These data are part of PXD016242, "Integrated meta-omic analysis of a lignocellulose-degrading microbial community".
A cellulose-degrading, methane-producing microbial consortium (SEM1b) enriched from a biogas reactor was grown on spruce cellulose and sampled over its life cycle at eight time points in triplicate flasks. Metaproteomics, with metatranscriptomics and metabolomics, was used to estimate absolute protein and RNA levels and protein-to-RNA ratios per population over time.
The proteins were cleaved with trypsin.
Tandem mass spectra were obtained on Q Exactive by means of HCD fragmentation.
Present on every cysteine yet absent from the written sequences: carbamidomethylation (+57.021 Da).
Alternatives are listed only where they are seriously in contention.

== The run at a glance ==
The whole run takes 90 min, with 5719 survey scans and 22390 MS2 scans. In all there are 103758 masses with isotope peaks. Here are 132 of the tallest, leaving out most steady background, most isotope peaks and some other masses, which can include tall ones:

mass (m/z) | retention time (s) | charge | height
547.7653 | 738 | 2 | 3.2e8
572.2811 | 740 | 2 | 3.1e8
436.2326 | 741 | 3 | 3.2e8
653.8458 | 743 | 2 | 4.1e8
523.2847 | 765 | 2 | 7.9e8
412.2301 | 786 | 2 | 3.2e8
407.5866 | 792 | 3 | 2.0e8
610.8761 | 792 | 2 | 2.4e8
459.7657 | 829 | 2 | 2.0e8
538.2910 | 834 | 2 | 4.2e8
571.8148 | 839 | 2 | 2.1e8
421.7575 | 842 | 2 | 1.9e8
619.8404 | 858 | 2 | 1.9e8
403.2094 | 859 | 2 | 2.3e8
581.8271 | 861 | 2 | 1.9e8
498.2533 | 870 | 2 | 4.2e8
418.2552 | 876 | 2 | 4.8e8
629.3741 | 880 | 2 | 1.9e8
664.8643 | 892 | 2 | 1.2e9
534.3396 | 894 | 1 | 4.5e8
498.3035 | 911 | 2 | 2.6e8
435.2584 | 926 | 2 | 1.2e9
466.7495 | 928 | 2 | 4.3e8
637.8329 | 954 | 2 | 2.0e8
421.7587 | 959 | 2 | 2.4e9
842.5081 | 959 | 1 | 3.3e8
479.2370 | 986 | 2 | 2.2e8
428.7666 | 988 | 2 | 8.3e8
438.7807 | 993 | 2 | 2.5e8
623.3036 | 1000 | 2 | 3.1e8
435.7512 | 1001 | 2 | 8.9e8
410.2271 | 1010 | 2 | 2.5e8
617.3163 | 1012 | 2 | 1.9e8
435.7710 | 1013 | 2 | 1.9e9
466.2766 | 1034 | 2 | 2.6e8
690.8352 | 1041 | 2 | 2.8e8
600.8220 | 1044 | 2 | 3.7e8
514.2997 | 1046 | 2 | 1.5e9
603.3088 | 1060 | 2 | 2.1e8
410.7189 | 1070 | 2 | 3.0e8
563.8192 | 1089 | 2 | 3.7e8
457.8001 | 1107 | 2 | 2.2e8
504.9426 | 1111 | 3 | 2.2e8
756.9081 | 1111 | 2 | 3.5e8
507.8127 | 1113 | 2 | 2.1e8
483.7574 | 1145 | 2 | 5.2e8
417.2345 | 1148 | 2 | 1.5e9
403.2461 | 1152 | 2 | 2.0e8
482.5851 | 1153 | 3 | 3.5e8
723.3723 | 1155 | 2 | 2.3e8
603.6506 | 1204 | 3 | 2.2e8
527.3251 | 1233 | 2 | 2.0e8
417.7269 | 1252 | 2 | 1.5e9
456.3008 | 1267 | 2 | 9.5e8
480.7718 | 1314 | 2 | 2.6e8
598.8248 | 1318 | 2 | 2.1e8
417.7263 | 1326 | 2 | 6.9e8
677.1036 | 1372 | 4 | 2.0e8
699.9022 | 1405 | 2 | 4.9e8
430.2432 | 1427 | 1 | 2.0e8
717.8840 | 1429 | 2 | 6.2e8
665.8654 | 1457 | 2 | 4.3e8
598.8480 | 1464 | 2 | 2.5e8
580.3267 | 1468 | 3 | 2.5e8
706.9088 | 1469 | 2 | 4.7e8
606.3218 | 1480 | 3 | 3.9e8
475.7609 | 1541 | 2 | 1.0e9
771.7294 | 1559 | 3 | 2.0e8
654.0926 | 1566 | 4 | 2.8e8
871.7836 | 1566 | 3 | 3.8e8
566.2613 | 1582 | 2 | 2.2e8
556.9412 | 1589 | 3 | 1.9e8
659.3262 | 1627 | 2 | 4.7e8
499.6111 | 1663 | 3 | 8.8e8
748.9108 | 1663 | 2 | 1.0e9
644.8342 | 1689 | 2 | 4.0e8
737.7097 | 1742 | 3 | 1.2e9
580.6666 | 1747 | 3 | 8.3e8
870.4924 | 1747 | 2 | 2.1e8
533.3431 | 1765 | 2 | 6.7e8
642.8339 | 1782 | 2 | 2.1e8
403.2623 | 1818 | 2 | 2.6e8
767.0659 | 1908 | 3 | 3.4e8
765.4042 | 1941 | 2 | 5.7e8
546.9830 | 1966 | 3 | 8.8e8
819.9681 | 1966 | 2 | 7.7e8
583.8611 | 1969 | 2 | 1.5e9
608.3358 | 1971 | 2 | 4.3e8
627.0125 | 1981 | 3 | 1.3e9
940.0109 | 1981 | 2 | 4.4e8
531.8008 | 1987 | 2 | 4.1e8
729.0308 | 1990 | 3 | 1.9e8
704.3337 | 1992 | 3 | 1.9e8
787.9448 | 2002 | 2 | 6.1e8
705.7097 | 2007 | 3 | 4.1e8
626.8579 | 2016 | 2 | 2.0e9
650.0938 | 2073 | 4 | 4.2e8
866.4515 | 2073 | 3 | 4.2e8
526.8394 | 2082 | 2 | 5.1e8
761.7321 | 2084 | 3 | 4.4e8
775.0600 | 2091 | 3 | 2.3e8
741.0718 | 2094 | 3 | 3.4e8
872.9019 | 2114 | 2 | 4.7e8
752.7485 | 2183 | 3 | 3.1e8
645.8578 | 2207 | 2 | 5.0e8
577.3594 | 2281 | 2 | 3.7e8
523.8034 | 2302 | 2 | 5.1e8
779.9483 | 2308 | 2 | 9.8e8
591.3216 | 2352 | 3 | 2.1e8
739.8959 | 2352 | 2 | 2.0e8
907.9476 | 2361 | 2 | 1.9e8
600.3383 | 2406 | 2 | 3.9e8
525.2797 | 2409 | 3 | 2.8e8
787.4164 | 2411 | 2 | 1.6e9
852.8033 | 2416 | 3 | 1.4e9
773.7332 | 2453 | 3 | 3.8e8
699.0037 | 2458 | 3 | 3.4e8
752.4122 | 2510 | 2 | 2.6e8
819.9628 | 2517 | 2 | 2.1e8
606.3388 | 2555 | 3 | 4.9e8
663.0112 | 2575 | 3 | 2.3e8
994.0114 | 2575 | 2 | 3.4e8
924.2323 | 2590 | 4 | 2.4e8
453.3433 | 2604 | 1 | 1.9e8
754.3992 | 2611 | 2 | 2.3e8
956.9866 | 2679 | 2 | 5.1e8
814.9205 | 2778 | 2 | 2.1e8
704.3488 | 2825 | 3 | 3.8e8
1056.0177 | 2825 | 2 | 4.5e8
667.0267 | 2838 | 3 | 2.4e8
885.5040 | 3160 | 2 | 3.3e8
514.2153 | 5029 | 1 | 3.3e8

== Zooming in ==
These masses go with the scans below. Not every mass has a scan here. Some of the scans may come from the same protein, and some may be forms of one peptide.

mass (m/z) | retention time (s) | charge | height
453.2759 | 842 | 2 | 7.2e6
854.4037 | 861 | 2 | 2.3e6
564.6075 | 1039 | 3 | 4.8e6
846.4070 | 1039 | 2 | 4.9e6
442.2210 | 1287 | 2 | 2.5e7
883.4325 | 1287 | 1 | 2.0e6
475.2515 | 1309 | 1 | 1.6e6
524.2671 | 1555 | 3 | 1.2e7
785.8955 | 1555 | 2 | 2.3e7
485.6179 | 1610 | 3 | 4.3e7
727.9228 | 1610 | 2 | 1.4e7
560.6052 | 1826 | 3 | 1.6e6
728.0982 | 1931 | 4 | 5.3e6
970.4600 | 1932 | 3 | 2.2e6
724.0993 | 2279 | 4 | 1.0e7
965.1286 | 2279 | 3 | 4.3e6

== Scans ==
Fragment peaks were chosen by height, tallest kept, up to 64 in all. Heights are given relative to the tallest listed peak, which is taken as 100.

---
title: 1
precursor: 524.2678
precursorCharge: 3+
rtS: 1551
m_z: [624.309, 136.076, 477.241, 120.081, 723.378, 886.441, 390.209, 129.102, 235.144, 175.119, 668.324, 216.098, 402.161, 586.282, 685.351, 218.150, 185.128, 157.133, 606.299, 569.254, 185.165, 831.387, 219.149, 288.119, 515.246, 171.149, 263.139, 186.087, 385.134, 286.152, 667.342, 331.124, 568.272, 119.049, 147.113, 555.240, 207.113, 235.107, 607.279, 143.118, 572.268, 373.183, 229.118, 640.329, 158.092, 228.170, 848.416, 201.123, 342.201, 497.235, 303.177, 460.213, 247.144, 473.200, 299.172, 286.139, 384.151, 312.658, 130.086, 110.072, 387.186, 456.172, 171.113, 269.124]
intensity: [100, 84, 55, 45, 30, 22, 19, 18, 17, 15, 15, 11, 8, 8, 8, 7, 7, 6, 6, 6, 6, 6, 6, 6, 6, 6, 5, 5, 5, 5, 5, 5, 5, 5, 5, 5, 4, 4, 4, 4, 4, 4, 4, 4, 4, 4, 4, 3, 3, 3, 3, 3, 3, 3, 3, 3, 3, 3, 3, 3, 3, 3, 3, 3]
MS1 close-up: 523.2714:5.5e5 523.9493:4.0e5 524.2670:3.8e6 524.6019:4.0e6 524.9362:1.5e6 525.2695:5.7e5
Fragment annotation:
175.119: y1 +R
303.177: y2 +Q
390.209: y3 +S
477.241: y4 +S
624.309: y5 +F
312.658: y5++
723.378: y6 +V
886.441: y7 +Y
185.128: b2 +LA
299.172: b3 +N
515.246: b5 +TD
586.282: b6 +A
685.351: b7 +V
848.416: b8 +Y
158.092: y1-NH3
286.152: y2-NH3
373.183: y3-NH3
460.213: y4-NH3
606.299: y5-H2O
607.279: y5-NH3
497.235: b5-H2O
568.272: b6-H2O
569.254: b6-NH3
667.342: b7-H2O
668.324: b7-NH3
831.387: b8-NH3
157.133: a2
143.118: int(AV-CO)
171.113: int(AV)
186.087: int(AN)
207.113: int(FS-CO)
216.098: int(NT)
219.149: int(VF-CO)
235.107: int(FS)
235.144: int(VY-CO)
247.144: int(VF)
263.139: int(VY)
286.139: int(DAV)
288.119: int(TDA)
331.124: int(NTD)
387.186: int(TDAV)
402.161: int(ANTD)
120.081: Imm-F
136.076: Imm-Y
Sequence: LANTDAVYVFSSQR
Match probability: 0.99
Lower-ranked matches: n/a
Source protein: Bifunctional glucose-6-phosphate/mannose-6-phosphate isomerase C-terminal domain-containing protein (COPRO5265_1302, B5YA06, Coprothermobacter proteolyticus)

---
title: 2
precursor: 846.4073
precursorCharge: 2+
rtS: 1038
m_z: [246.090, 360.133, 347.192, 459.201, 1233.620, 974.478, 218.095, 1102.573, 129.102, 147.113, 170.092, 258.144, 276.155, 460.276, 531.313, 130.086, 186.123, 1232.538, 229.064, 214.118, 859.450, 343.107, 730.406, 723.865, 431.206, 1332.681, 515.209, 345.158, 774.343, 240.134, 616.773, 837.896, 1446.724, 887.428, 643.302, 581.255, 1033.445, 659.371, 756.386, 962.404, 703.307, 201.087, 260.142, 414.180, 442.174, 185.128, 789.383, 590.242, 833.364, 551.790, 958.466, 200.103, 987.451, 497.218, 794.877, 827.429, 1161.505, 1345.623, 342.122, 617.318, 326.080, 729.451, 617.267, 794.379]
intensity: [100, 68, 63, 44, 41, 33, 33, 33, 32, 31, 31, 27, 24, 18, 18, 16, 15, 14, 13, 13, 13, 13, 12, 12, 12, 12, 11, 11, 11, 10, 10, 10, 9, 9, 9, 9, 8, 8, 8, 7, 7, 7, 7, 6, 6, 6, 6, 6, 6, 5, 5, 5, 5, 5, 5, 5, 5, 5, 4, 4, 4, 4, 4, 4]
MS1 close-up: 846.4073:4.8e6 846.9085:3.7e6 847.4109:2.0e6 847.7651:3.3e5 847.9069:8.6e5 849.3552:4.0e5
Fragment annotation:
147.113: y1 +K
276.155: y2 +E
347.192: y3 +A
460.276: y4 +I
531.313: y5 +A
659.371: y6 +Q
730.406: y7 +A
859.450: y8 +E
974.478: y9 +D
1102.573: y10 +K
551.790: y10++
1233.620: y11 +M
1332.681: y12 +V
1446.724: y13 +N
723.865: y13++
789.383: y14++ +M
246.090: b2 +NM
360.133: b3 +N
459.201: b4 +V
590.242: b5 +M
833.364: b7 +KD
962.404: b8 +E
1033.445: b9 +A
1161.505: b10 +Q
581.255: b10++
1232.538: b11 +A
616.773: b11++
1345.623: b12 +I
129.102: y1-H2O
130.086: y1-NH3
258.144: y2-H2O
229.064: b2-NH3
342.122: b3-H2O
343.107: b3-NH3
442.174: b4-NH3
218.095: a2
431.206: a4
837.896: prec-NH3++
185.128: int(AI)
186.123: int(NV-CO)
200.103: int(AQ)
201.087: int(EA)
214.118: int(NV)
260.142: int(MK)
345.158: int(MNV)
Sequence: NMNVMKDEAQAIAEK
Match probability: 0.99
Lower-ranked matches: n/a
Source protein: Bifunctional glucose-6-phosphate/mannose-6-phosphate isomerase C-terminal domain-containing protein (COPRO5265_1302, B5YA06, Coprothermobacter proteolyticus)

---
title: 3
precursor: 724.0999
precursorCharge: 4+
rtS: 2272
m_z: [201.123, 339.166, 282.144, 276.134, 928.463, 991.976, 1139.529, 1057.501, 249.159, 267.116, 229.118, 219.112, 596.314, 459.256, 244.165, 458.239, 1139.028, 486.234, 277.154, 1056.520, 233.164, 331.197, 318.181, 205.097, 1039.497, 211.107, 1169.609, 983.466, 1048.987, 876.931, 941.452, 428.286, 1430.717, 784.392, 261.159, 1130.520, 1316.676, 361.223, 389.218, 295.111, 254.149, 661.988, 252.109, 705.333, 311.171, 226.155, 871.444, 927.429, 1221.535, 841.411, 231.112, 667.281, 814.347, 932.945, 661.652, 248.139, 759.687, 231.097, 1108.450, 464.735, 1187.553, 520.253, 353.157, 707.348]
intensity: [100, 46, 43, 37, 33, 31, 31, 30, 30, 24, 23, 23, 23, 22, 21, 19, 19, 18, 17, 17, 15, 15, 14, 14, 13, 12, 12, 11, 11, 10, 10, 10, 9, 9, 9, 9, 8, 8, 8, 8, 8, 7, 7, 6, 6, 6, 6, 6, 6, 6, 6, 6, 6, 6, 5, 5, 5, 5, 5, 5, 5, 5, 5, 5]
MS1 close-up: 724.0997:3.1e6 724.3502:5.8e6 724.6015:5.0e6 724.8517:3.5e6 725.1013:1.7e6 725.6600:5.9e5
Fragment annotation:
244.165: y2 +PK
331.197: y3 +S
459.256: y5 +GA
596.314: y6 +H
871.444: y8 +FQ
928.463: y9 +G
464.735: y9++
1056.520: y10 +Q
1169.609: y11 +L
1316.676: y12 +F
1430.717: y13 +N
784.392: y14++ +H
841.411: y15++ +N
876.931: y16++ +A
941.452: y17++ +E
991.976: y18++ +T
661.652: y18+++
1057.501: y19++ +M
705.333: y19+++
1139.028: y20++ +Y
759.687: y20+++
229.118: b2 +EV
983.466: b17++
226.155: y2-H2O
707.348: y7-NH3
1039.497: y10-NH3
520.253: y10-NH3++
932.945: y17-NH3++
1048.987: y19-NH3++
1130.520: y20-NH3++
211.107: b2-H2O
282.144: b3-H2O
339.166: b4-H2O
486.234: b5-H2O
201.123: a2
205.097: int(GF)
231.097: int(TE)
233.164: int(FL-CO)
248.139: int(FQ-CO)
249.159: int(LY-CO)
252.109: int(NH)
261.159: int(FL)
267.116: int(YM-CO)
276.134: int(FQ)
277.154: int(LY)
295.111: int(YM)
318.181: int(GFL)
353.157: int(HGAS)
389.218: int(FLQ)
661.988: y18+++ M+1
1139.529: y20++ M+1
Sequence: EVAGFLYMTEANHNFLQGFQHGASPK
Match probability: 0.99
Lower-ranked matches: n/a
Source protein: Bifunctional glucose-6-phosphate/mannose-6-phosphate isomerase C-terminal domain-containing protein (COPRO5265_1302, B5YA06, Coprothermobacter proteolyticus)

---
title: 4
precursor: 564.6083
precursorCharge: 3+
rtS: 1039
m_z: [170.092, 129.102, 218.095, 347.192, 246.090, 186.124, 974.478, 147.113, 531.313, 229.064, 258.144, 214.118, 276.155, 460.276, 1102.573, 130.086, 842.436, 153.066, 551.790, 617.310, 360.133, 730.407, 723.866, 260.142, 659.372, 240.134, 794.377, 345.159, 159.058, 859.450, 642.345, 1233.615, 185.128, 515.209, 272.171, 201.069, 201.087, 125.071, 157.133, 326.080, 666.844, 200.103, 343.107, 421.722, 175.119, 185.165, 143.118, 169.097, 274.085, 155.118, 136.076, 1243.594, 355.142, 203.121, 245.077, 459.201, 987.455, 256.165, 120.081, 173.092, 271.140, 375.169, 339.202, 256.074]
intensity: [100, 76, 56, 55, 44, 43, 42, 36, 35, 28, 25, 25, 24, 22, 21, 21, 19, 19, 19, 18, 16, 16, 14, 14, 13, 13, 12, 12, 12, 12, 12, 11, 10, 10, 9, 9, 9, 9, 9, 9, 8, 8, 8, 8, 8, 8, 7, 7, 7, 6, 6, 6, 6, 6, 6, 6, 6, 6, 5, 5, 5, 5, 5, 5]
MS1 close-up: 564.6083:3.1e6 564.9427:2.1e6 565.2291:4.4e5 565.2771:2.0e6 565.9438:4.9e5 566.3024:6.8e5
Same neutral mass as scan 2, in a different charge state and at about the same time. The peaks in common include scan 2's y6, y7, y8, y9, y10, y10++, y11 and y13++.
Fragment annotation:
147.113: y1 +K
276.155: y2 +E
347.192: y3 +A
460.276: y4 +I
531.313: y5 +A
659.372: y6 +Q
730.407: y7 +A
859.450: y8 +E
974.478: y9 +D
1102.573: y10 +K
551.790: y10++
1233.615: y11 +M
617.310: y11++
666.844: y12++ +V
723.866: y13++ +N
246.090: b2 +NM
360.133: b3 +N
459.201: b4 +V
129.102: y1-H2O
130.086: y1-NH3
258.144: y2-H2O
642.345: y6-NH3
229.064: b2-NH3
343.107: b3-NH3
218.095: a2
157.133: int(AI-CO)
173.092: int(EA-CO)
185.128: int(AI)
186.124: int(NV-CO)
200.103: int(AQ)
201.087: int(EA)
214.118: int(NV)
245.077: int(DE)
256.165: int(AIA)
260.142: int(MK)
271.140: int(AQA)
345.159: int(MNV)
375.169: int(MKD)
Sequence: NMNVMKDEAQAIAEK
Match probability: 0.99
Lower-ranked matches: n/a
Source protein: Bifunctional glucose-6-phosphate/mannose-6-phosphate isomerase C-terminal domain-containing protein (COPRO5265_1302, B5YA06, Coprothermobacter proteolyticus)

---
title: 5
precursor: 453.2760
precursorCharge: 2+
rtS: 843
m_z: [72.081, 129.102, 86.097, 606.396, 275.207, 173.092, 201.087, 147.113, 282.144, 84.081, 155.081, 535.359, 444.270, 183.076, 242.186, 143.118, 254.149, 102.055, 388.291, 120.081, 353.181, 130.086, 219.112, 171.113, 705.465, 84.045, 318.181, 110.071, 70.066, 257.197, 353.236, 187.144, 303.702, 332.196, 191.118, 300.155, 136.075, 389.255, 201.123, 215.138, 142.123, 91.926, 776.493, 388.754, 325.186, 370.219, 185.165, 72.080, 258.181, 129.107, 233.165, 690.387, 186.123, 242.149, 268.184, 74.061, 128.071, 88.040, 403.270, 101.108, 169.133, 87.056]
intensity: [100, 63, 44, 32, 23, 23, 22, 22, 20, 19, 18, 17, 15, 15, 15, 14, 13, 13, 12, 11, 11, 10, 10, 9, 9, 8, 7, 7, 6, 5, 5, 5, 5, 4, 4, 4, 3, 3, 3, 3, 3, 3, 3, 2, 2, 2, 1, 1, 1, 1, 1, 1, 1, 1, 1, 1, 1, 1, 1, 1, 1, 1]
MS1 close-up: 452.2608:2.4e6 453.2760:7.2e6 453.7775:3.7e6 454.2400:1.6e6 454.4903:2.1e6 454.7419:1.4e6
Fragment annotation:
147.113: y1 +K
275.207: y2 +K
388.291: y3 +L
535.359: y4 +F
268.184: y4++
606.396: y5 +A
303.702: y5++
705.465: y6 +V
353.236: y6++
388.754: y7++ +A
201.087: b2 +EA
300.155: b3 +V
129.102: y1-H2O
130.086: y1-NH3
257.197: y2-H2O
258.181: y2-NH3
183.076: b2-H2O
282.144: b3-H2O
353.181: b4-H2O
102.055: a1
173.092: a2
444.270: prec-H2O++
143.118: int(AV-CO)
171.113: int(AV)
191.118: int(AF-CO)
219.112: int(AF)
242.149: int(AVA)
242.186: int(LK)
318.181: int(VAF)
332.196: int(AFL)
389.255: int(FLK)
72.081: Imm-V
84.045: Imm-E-H2O
84.081: Imm-K-NH3
86.097: Imm-L/I
101.108: Imm-K
120.081: Imm-F
Sequence: EAVAFLKK
Match probability: 0.99
Lower-ranked matches: n/a
Source protein: Bifunctional glucose-6-phosphate/mannose-6-phosphate isomerase C-terminal domain-containing protein (COPRO5265_1302, B5YA06, Coprothermobacter proteolyticus)

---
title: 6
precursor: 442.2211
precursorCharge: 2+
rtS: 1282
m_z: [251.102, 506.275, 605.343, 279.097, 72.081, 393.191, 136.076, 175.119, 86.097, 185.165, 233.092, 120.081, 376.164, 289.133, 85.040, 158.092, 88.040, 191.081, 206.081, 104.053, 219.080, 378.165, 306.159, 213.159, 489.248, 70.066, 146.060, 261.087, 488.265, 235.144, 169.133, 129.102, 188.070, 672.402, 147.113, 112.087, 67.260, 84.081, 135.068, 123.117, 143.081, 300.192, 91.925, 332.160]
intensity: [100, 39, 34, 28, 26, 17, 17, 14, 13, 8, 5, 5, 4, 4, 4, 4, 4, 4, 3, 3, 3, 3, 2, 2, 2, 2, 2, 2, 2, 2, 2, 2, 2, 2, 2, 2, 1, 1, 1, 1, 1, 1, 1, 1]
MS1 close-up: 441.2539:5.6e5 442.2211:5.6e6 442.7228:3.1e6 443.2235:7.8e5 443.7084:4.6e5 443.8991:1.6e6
Fragment annotation:
175.119: y1 +R
306.159: y2 +M
393.191: y3 +S
506.275: y4 +L
605.343: y5 +V
279.097: b2 +DY
378.165: b3 +V
158.092: y1-NH3
289.133: y2-NH3
376.164: y3-NH3
488.265: y4-H2O
489.248: y4-NH3
261.087: b2-H2O
88.040: a1
251.102: a2
185.165: int(VL-CO)
213.159: int(VL)
219.080: int(SM)
300.192: int(VLS)
72.081: Imm-V
86.097: Imm-L/I
104.053: Imm-M
112.087: Imm-R-NH3
136.076: Imm-Y
Sequence: DYVLSMR
Match probability: 0.99
Lower-ranked matches: n/a
Source protein: Bifunctional glucose-6-phosphate/mannose-6-phosphate isomerase C-terminal domain-containing protein (COPRO5265_1302, B5YA06, Coprothermobacter proteolyticus)

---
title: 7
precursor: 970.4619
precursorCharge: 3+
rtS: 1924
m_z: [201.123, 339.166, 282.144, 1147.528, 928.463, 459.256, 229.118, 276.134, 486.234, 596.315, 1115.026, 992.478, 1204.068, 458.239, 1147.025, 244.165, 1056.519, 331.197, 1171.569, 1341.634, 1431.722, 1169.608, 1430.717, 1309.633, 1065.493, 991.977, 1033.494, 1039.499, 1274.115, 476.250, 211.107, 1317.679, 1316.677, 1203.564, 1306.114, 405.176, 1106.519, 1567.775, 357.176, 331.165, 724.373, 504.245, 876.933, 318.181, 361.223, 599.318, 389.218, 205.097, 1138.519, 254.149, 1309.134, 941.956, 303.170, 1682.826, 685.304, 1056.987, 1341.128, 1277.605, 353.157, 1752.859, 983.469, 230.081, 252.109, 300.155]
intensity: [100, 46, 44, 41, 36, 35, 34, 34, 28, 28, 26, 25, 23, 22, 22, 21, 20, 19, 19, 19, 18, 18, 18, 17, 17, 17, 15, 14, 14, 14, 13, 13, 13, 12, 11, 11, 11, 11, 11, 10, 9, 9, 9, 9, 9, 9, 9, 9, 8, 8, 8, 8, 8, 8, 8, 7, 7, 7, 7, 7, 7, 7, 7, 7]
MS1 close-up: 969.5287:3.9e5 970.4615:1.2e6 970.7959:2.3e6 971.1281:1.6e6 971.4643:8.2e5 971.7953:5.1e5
Compared with scan 3, the neutral mass is about 15.99 Da heavier. Recurring here: that scan's y6, y9, y10, y11, y12, y13, y16++ and y18++. Shifted by that mass, divided by the ion's charge: that scan's y19++ to 1065.493, y20++ to 1147.025.
Fragment annotation:
244.165: y2 +PK
331.197: y3 +S
459.256: y5 +GA
596.315: y6 +H
724.373: y7 +Q
928.463: y9 +GF
1056.519: y10 +Q
1169.608: y11 +L
1316.677: y12 +F
1430.717: y13 +N
1567.775: y14 +H
1752.859: y16 +AN
876.933: y16++
991.977: y18++ +TE
1065.493: y19++ +M(+15.99)
1147.025: y20++ +Y
1203.564: y21++ +L
1341.128: y24++ +AGF
229.118: b2 +EV
300.155: b3 +A
357.176: b4 +G
504.245: b5 +F
1039.499: y10-NH3
983.469: y18-NH3++
1033.494: y19-CH4SO++
1056.987: y19-NH3++
1115.026: y20-CH4SO++
1138.519: y20-NH3++
1171.569: y21-CH4SO++
1309.134: y24-CH4SO++
211.107: b2-H2O
282.144: b3-H2O
339.166: b4-H2O
486.234: b5-H2O
599.318: b6-H2O
201.123: a2
476.250: a5
205.097: int(GF)
252.109: int(NH)
276.134: int(FQ)
318.181: int(GFL)
353.157: int(HGAS)
389.218: int(FLQ)
992.478: y18++ M+1
1147.528: y20++ M+1
1204.068: y21++ M+1
1309.633: y24-CH4SO++ M+1
1317.679: y12 M+1
1341.634: y24++ M+1
1431.722: y13 M+1
Sequence: EVAGFLYM(+15.99)TEANHNFLQGFQHGASPK
Match probability: 0.99
Lower-ranked matches: n/a
Source protein: Bifunctional glucose-6-phosphate/mannose-6-phosphate isomerase C-terminal domain-containing protein (COPRO5265_1302, B5YA06, Coprothermobacter proteolyticus)

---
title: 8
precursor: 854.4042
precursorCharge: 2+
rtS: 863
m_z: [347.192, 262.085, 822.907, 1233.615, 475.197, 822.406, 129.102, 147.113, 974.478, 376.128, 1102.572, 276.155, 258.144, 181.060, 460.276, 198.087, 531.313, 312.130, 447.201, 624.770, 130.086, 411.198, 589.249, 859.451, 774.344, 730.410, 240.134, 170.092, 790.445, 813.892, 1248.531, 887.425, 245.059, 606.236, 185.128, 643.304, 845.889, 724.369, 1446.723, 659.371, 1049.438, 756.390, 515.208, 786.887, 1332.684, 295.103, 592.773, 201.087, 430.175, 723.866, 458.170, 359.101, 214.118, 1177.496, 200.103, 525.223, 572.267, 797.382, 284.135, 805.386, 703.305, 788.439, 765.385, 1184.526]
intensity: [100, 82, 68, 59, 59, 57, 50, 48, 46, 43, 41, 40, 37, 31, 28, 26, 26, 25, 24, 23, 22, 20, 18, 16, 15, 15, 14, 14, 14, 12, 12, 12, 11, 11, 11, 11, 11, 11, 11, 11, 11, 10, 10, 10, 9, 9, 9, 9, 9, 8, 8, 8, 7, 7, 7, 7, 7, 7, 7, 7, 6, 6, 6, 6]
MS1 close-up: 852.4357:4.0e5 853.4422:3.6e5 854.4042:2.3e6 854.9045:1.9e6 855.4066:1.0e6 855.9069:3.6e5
Compared with scan 4, the neutral mass is about 15.99 Da heavier. Shared peaks include scan 4's y5, y6, y7, y8, y9, y10, y11 and y13++. Moved by the same mass: scan 4's b2 to 262.085, b3 to 376.128, b4 to 475.197.
Fragment annotation:
147.113: y1 +K
276.155: y2 +E
347.192: y3 +A
460.276: y4 +I
531.313: y5 +A
659.371: y6 +Q
730.410: y7 +A
859.451: y8 +E
974.478: y9 +D
1102.572: y10 +K
1233.615: y11 +M
1332.684: y12 +V
1446.723: y13 +N
723.866: y13++
797.382: y14++ +M(+15.99)
262.085: b2 +NM(+15.99)
376.128: b3 +N
475.197: b4 +V
606.236: b5 +M
1049.438: b9
525.223: b9++
1177.496: b10 +Q
589.249: b10++
1248.531: b11 +A
624.770: b11++
129.102: y1-H2O
130.086: y1-NH3
258.144: y2-H2O
765.385: y14-CH4SO++
198.087: b2-CH4SO
245.059: b2-NH3
312.130: b3-CH4SO
359.101: b3-NH3
411.198: b4-CH4SO
458.170: b4-NH3
447.201: a4
822.406: prec-CH4SO++
845.889: prec-NH3++
185.128: int(AI)
200.103: int(AQ)
201.087: int(EA)
214.118: int(NV)
724.369: y13++ M+1
822.907: prec-CH4SO++ M+1
Sequence: NM(+15.99)NVMKDEAQAIAEK
Match probability: 0.99
Lower-ranked matches: n/a
Source protein: Bifunctional glucose-6-phosphate/mannose-6-phosphate isomerase C-terminal domain-containing protein (COPRO5265_1302, B5YA06, Coprothermobacter proteolyticus)

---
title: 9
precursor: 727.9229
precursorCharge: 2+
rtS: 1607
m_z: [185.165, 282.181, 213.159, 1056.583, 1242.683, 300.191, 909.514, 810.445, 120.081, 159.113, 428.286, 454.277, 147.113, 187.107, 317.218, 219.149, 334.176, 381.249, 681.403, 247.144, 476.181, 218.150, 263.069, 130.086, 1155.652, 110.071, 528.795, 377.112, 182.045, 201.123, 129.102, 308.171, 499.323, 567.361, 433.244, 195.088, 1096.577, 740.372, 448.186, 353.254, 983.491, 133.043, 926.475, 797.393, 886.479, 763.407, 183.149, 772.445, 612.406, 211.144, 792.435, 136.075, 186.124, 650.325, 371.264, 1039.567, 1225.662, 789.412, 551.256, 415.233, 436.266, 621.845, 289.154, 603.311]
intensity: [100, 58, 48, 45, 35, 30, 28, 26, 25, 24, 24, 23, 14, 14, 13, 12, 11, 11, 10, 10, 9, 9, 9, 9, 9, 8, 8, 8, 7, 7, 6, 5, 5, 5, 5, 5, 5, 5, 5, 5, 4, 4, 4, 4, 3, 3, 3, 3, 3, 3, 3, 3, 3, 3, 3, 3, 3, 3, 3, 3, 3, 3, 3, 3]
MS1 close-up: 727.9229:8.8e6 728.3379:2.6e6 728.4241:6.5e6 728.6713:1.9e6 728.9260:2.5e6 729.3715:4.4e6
Fragment annotation:
147.113: y1 +K
317.218: y3 +GI
454.277: y4 +H
567.361: y5 +L
681.403: y6 +N
810.445: y7 +E
909.514: y8 +V
1056.583: y9 +F
528.795: y9++
1155.652: y10 +V
1242.683: y11 +S
621.845: y11++
213.159: b2 +VI
300.191: b3 +S
129.102: y1-H2O
130.086: y1-NH3
436.266: y4-H2O
792.435: y7-H2O
1225.662: y11-NH3
282.181: b3-H2O
381.249: b4-H2O
185.165: a2
159.113: int(SV-CO)
187.107: int(SV)
195.088: int(HG)
201.123: int(IS)
219.149: int(VF-CO)
247.144: int(VF)
308.171: int(LHG)
334.176: int(SVF)
433.244: int(SVFV)
110.071: Imm-H
120.081: Imm-F
Sequence: VISVFVENLHGIK
Match probability: 0.99
Lower-ranked matches: n/a
Source protein: Bifunctional glucose-6-phosphate/mannose-6-phosphate isomerase C-terminal domain-containing protein (COPRO5265_1302, B5YA06, Coprothermobacter proteolyticus)
Looks chimeric with: DM(+15.99)NVVSNASCTTNCLAPLAK (3+), giving y2 218.150, b2 263.069, b3 377.112, y4 428.286, b4 476.181, y5 499.323, y6 612.406, y8 886.479

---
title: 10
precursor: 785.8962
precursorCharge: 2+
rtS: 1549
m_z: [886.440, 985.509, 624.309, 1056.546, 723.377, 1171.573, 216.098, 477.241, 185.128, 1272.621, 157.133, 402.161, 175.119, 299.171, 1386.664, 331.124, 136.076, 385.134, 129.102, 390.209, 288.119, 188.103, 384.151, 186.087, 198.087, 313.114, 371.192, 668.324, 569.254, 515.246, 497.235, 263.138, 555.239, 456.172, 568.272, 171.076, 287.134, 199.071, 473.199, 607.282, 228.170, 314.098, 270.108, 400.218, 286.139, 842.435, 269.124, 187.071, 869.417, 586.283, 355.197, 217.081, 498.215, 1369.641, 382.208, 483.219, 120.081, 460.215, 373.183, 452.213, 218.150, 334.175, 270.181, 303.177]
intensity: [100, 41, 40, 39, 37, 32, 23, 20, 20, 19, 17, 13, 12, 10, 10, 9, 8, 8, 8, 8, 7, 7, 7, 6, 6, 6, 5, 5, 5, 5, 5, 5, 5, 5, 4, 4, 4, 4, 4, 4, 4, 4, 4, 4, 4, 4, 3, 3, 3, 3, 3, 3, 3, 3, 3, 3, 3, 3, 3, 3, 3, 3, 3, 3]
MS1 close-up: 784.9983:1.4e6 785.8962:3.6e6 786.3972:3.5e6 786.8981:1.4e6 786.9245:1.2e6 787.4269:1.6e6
Same neutral mass as scan 1, in a different charge state and at about the same time. Shared peaks include scan 1's b6, y1, y2, y3, y4, y5, y6 and y7.
Fragment annotation:
175.119: y1 +R
303.177: y2 +Q
390.209: y3 +S
477.241: y4 +S
624.309: y5 +F
723.377: y6 +V
886.440: y7 +Y
985.509: y8 +V
1056.546: y9 +A
1171.573: y10 +D
1272.621: y11 +T
1386.664: y12 +N
185.128: b2 +LA
299.171: b3 +N
400.218: b4 +T
515.246: b5 +D
586.283: b6 +A
373.183: y3-NH3
460.215: y4-NH3
607.282: y5-NH3
869.417: y7-NH3
1369.641: y12-NH3
382.208: b4-H2O
497.235: b5-H2O
498.215: b5-NH3
568.272: b6-H2O
569.254: b6-NH3
668.324: b7-NH3
157.133: a2
186.087: int(AN)
187.071: int(DA)
188.103: int(NT-CO)
198.087: int(NT-H2O)
199.071: int(TD-H2O)
216.098: int(NT)
217.081: int(TD)
263.138: int(VY)
269.124: int(ANT-H2O)
270.108: int(TDA-H2O)
286.139: int(DAV)
287.134: int(ANT)
288.119: int(TDA)
313.114: int(NTD-H2O)
331.124: int(NTD)
334.175: int(AVY)
402.161: int(ANTD)
120.081: Imm-F
136.076: Imm-Y
Sequence: LANTDAVYVFSSQR
Match probability: 0.99
Lower-ranked matches: n/a
Source protein: Bifunctional glucose-6-phosphate/mannose-6-phosphate isomerase C-terminal domain-containing protein (COPRO5265_1302, B5YA06, Coprothermobacter proteolyticus)

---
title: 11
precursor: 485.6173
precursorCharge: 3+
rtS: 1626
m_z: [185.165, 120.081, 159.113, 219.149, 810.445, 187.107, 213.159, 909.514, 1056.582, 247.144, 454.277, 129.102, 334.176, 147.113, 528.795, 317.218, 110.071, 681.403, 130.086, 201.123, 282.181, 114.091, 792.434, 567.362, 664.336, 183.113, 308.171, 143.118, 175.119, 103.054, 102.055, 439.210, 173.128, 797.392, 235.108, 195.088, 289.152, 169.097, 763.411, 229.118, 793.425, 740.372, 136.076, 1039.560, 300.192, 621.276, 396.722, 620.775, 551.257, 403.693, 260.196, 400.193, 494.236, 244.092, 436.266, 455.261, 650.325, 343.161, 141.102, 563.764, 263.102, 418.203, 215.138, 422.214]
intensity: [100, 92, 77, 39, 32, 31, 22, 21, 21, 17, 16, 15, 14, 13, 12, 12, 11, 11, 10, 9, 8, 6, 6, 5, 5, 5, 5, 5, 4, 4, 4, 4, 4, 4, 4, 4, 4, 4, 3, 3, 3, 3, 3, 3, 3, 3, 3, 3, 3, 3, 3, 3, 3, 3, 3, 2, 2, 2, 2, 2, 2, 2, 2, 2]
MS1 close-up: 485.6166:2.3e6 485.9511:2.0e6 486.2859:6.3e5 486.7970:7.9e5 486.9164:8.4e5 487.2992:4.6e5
The same neutral mass as scan 9, in a different charge state and at about the same time. Shared peaks include that scan's y3, y4, y5, y6, y7, y8, y9 and y9++.
Fragment annotation:
147.113: y1 +K
260.196: y2 +I
317.218: y3 +G
159.113: y3++
454.277: y4 +H
567.362: y5 +L
681.403: y6 +N
810.445: y7 +E
909.514: y8 +V
455.261: y8++
1056.582: y9 +F
528.795: y9++
213.159: b2 +VI
300.192: b3 +S
129.102: y1-H2O
130.086: y1-NH3
436.266: y4-H2O
792.434: y7-H2O
793.425: y7-NH3
396.722: y7-H2O++
1039.560: y9-NH3
282.181: b3-H2O
185.165: a2
169.097: int(SV-H2O)
173.128: int(IS-CO)
183.113: int(IS-H2O)
187.107: int(SV)
195.088: int(HG)
201.123: int(IS)
219.149: int(VF-CO)
229.118: int(VE)
244.092: int(EN)
247.144: int(VF)
308.171: int(LHG)
334.176: int(SVF)
343.161: int(VEN)
422.214: int(NLHG)
494.236: int(ENLH)
102.055: Imm-E
110.071: Imm-H
120.081: Imm-F
Sequence: VISVFVENLHGIK
Match probability: 0.99
Lower-ranked matches: n/a
Source protein: Bifunctional glucose-6-phosphate/mannose-6-phosphate isomerase C-terminal domain-containing protein (COPRO5265_1302, B5YA06, Coprothermobacter proteolyticus)

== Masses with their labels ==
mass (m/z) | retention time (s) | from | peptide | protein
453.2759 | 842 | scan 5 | EAVAFLKK | Bifunctional glucose-6-phosphate/mannose-6-phosphate isomerase C-terminal domain-containing protein (B5YA06)
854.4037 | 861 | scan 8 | NM(+15.99)NVMKDEAQAIAEK | Bifunctional glucose-6-phosphate/mannose-6-phosphate isomerase C-terminal domain-containing protein (B5YA06)
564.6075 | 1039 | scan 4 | NMNVMKDEAQAIAEK | Bifunctional glucose-6-phosphate/mannose-6-phosphate isomerase C-terminal domain-containing protein (B5YA06)
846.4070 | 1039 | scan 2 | NMNVMKDEAQAIAEK | Bifunctional glucose-6-phosphate/mannose-6-phosphate isomerase C-terminal domain-containing protein (B5YA06)
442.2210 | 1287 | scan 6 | DYVLSMR | Bifunctional glucose-6-phosphate/mannose-6-phosphate isomerase C-terminal domain-containing protein (B5YA06)
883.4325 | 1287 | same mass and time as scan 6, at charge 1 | DYVLSMR | Bifunctional glucose-6-phosphate/mannose-6-phosphate isomerase C-terminal domain-containing protein (B5YA06)
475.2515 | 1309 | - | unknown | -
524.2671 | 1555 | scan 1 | LANTDAVYVFSSQR | Bifunctional glucose-6-phosphate/mannose-6-phosphate isomerase C-terminal domain-containing protein (B5YA06)
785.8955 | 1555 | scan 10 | LANTDAVYVFSSQR | Bifunctional glucose-6-phosphate/mannose-6-phosphate isomerase C-terminal domain-containing protein (B5YA06)
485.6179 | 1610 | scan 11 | VISVFVENLHGIK | Bifunctional glucose-6-phosphate/mannose-6-phosphate isomerase C-terminal domain-containing protein (B5YA06)
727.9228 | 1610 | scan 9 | VISVFVENLHGIK | Bifunctional glucose-6-phosphate/mannose-6-phosphate isomerase C-terminal domain-containing protein (B5YA06)
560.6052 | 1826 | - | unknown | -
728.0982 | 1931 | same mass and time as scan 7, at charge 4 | EVAGFLYM(+15.99)TEANHNFLQGFQHGASPK | Bifunctional glucose-6-phosphate/mannose-6-phosphate isomerase C-terminal domain-containing protein (B5YA06)
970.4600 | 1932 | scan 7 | EVAGFLYM(+15.99)TEANHNFLQGFQHGASPK | Bifunctional glucose-6-phosphate/mannose-6-phosphate isomerase C-terminal domain-containing protein (B5YA06)
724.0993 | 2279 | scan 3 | EVAGFLYMTEANHNFLQGFQHGASPK | Bifunctional glucose-6-phosphate/mannose-6-phosphate isomerase C-terminal domain-containing protein (B5YA06)
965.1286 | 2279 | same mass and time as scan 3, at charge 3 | EVAGFLYMTEANHNFLQGFQHGASPK | Bifunctional glucose-6-phosphate/mannose-6-phosphate isomerase C-terminal domain-containing protein (B5YA06)

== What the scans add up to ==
- Scans 1, 2, 3, 4, 5, 6, 7, 8, 9, 10 and 11: 6 peptides of Bifunctional glucose-6-phosphate/mannose-6-phosphate isomerase C-terminal domain-containing protein (COPRO5265_1302, B5YA06, Coprothermobacter proteolyticus). These scans cover residues 141-153, 158-201 and 212-237 of its 322 residues.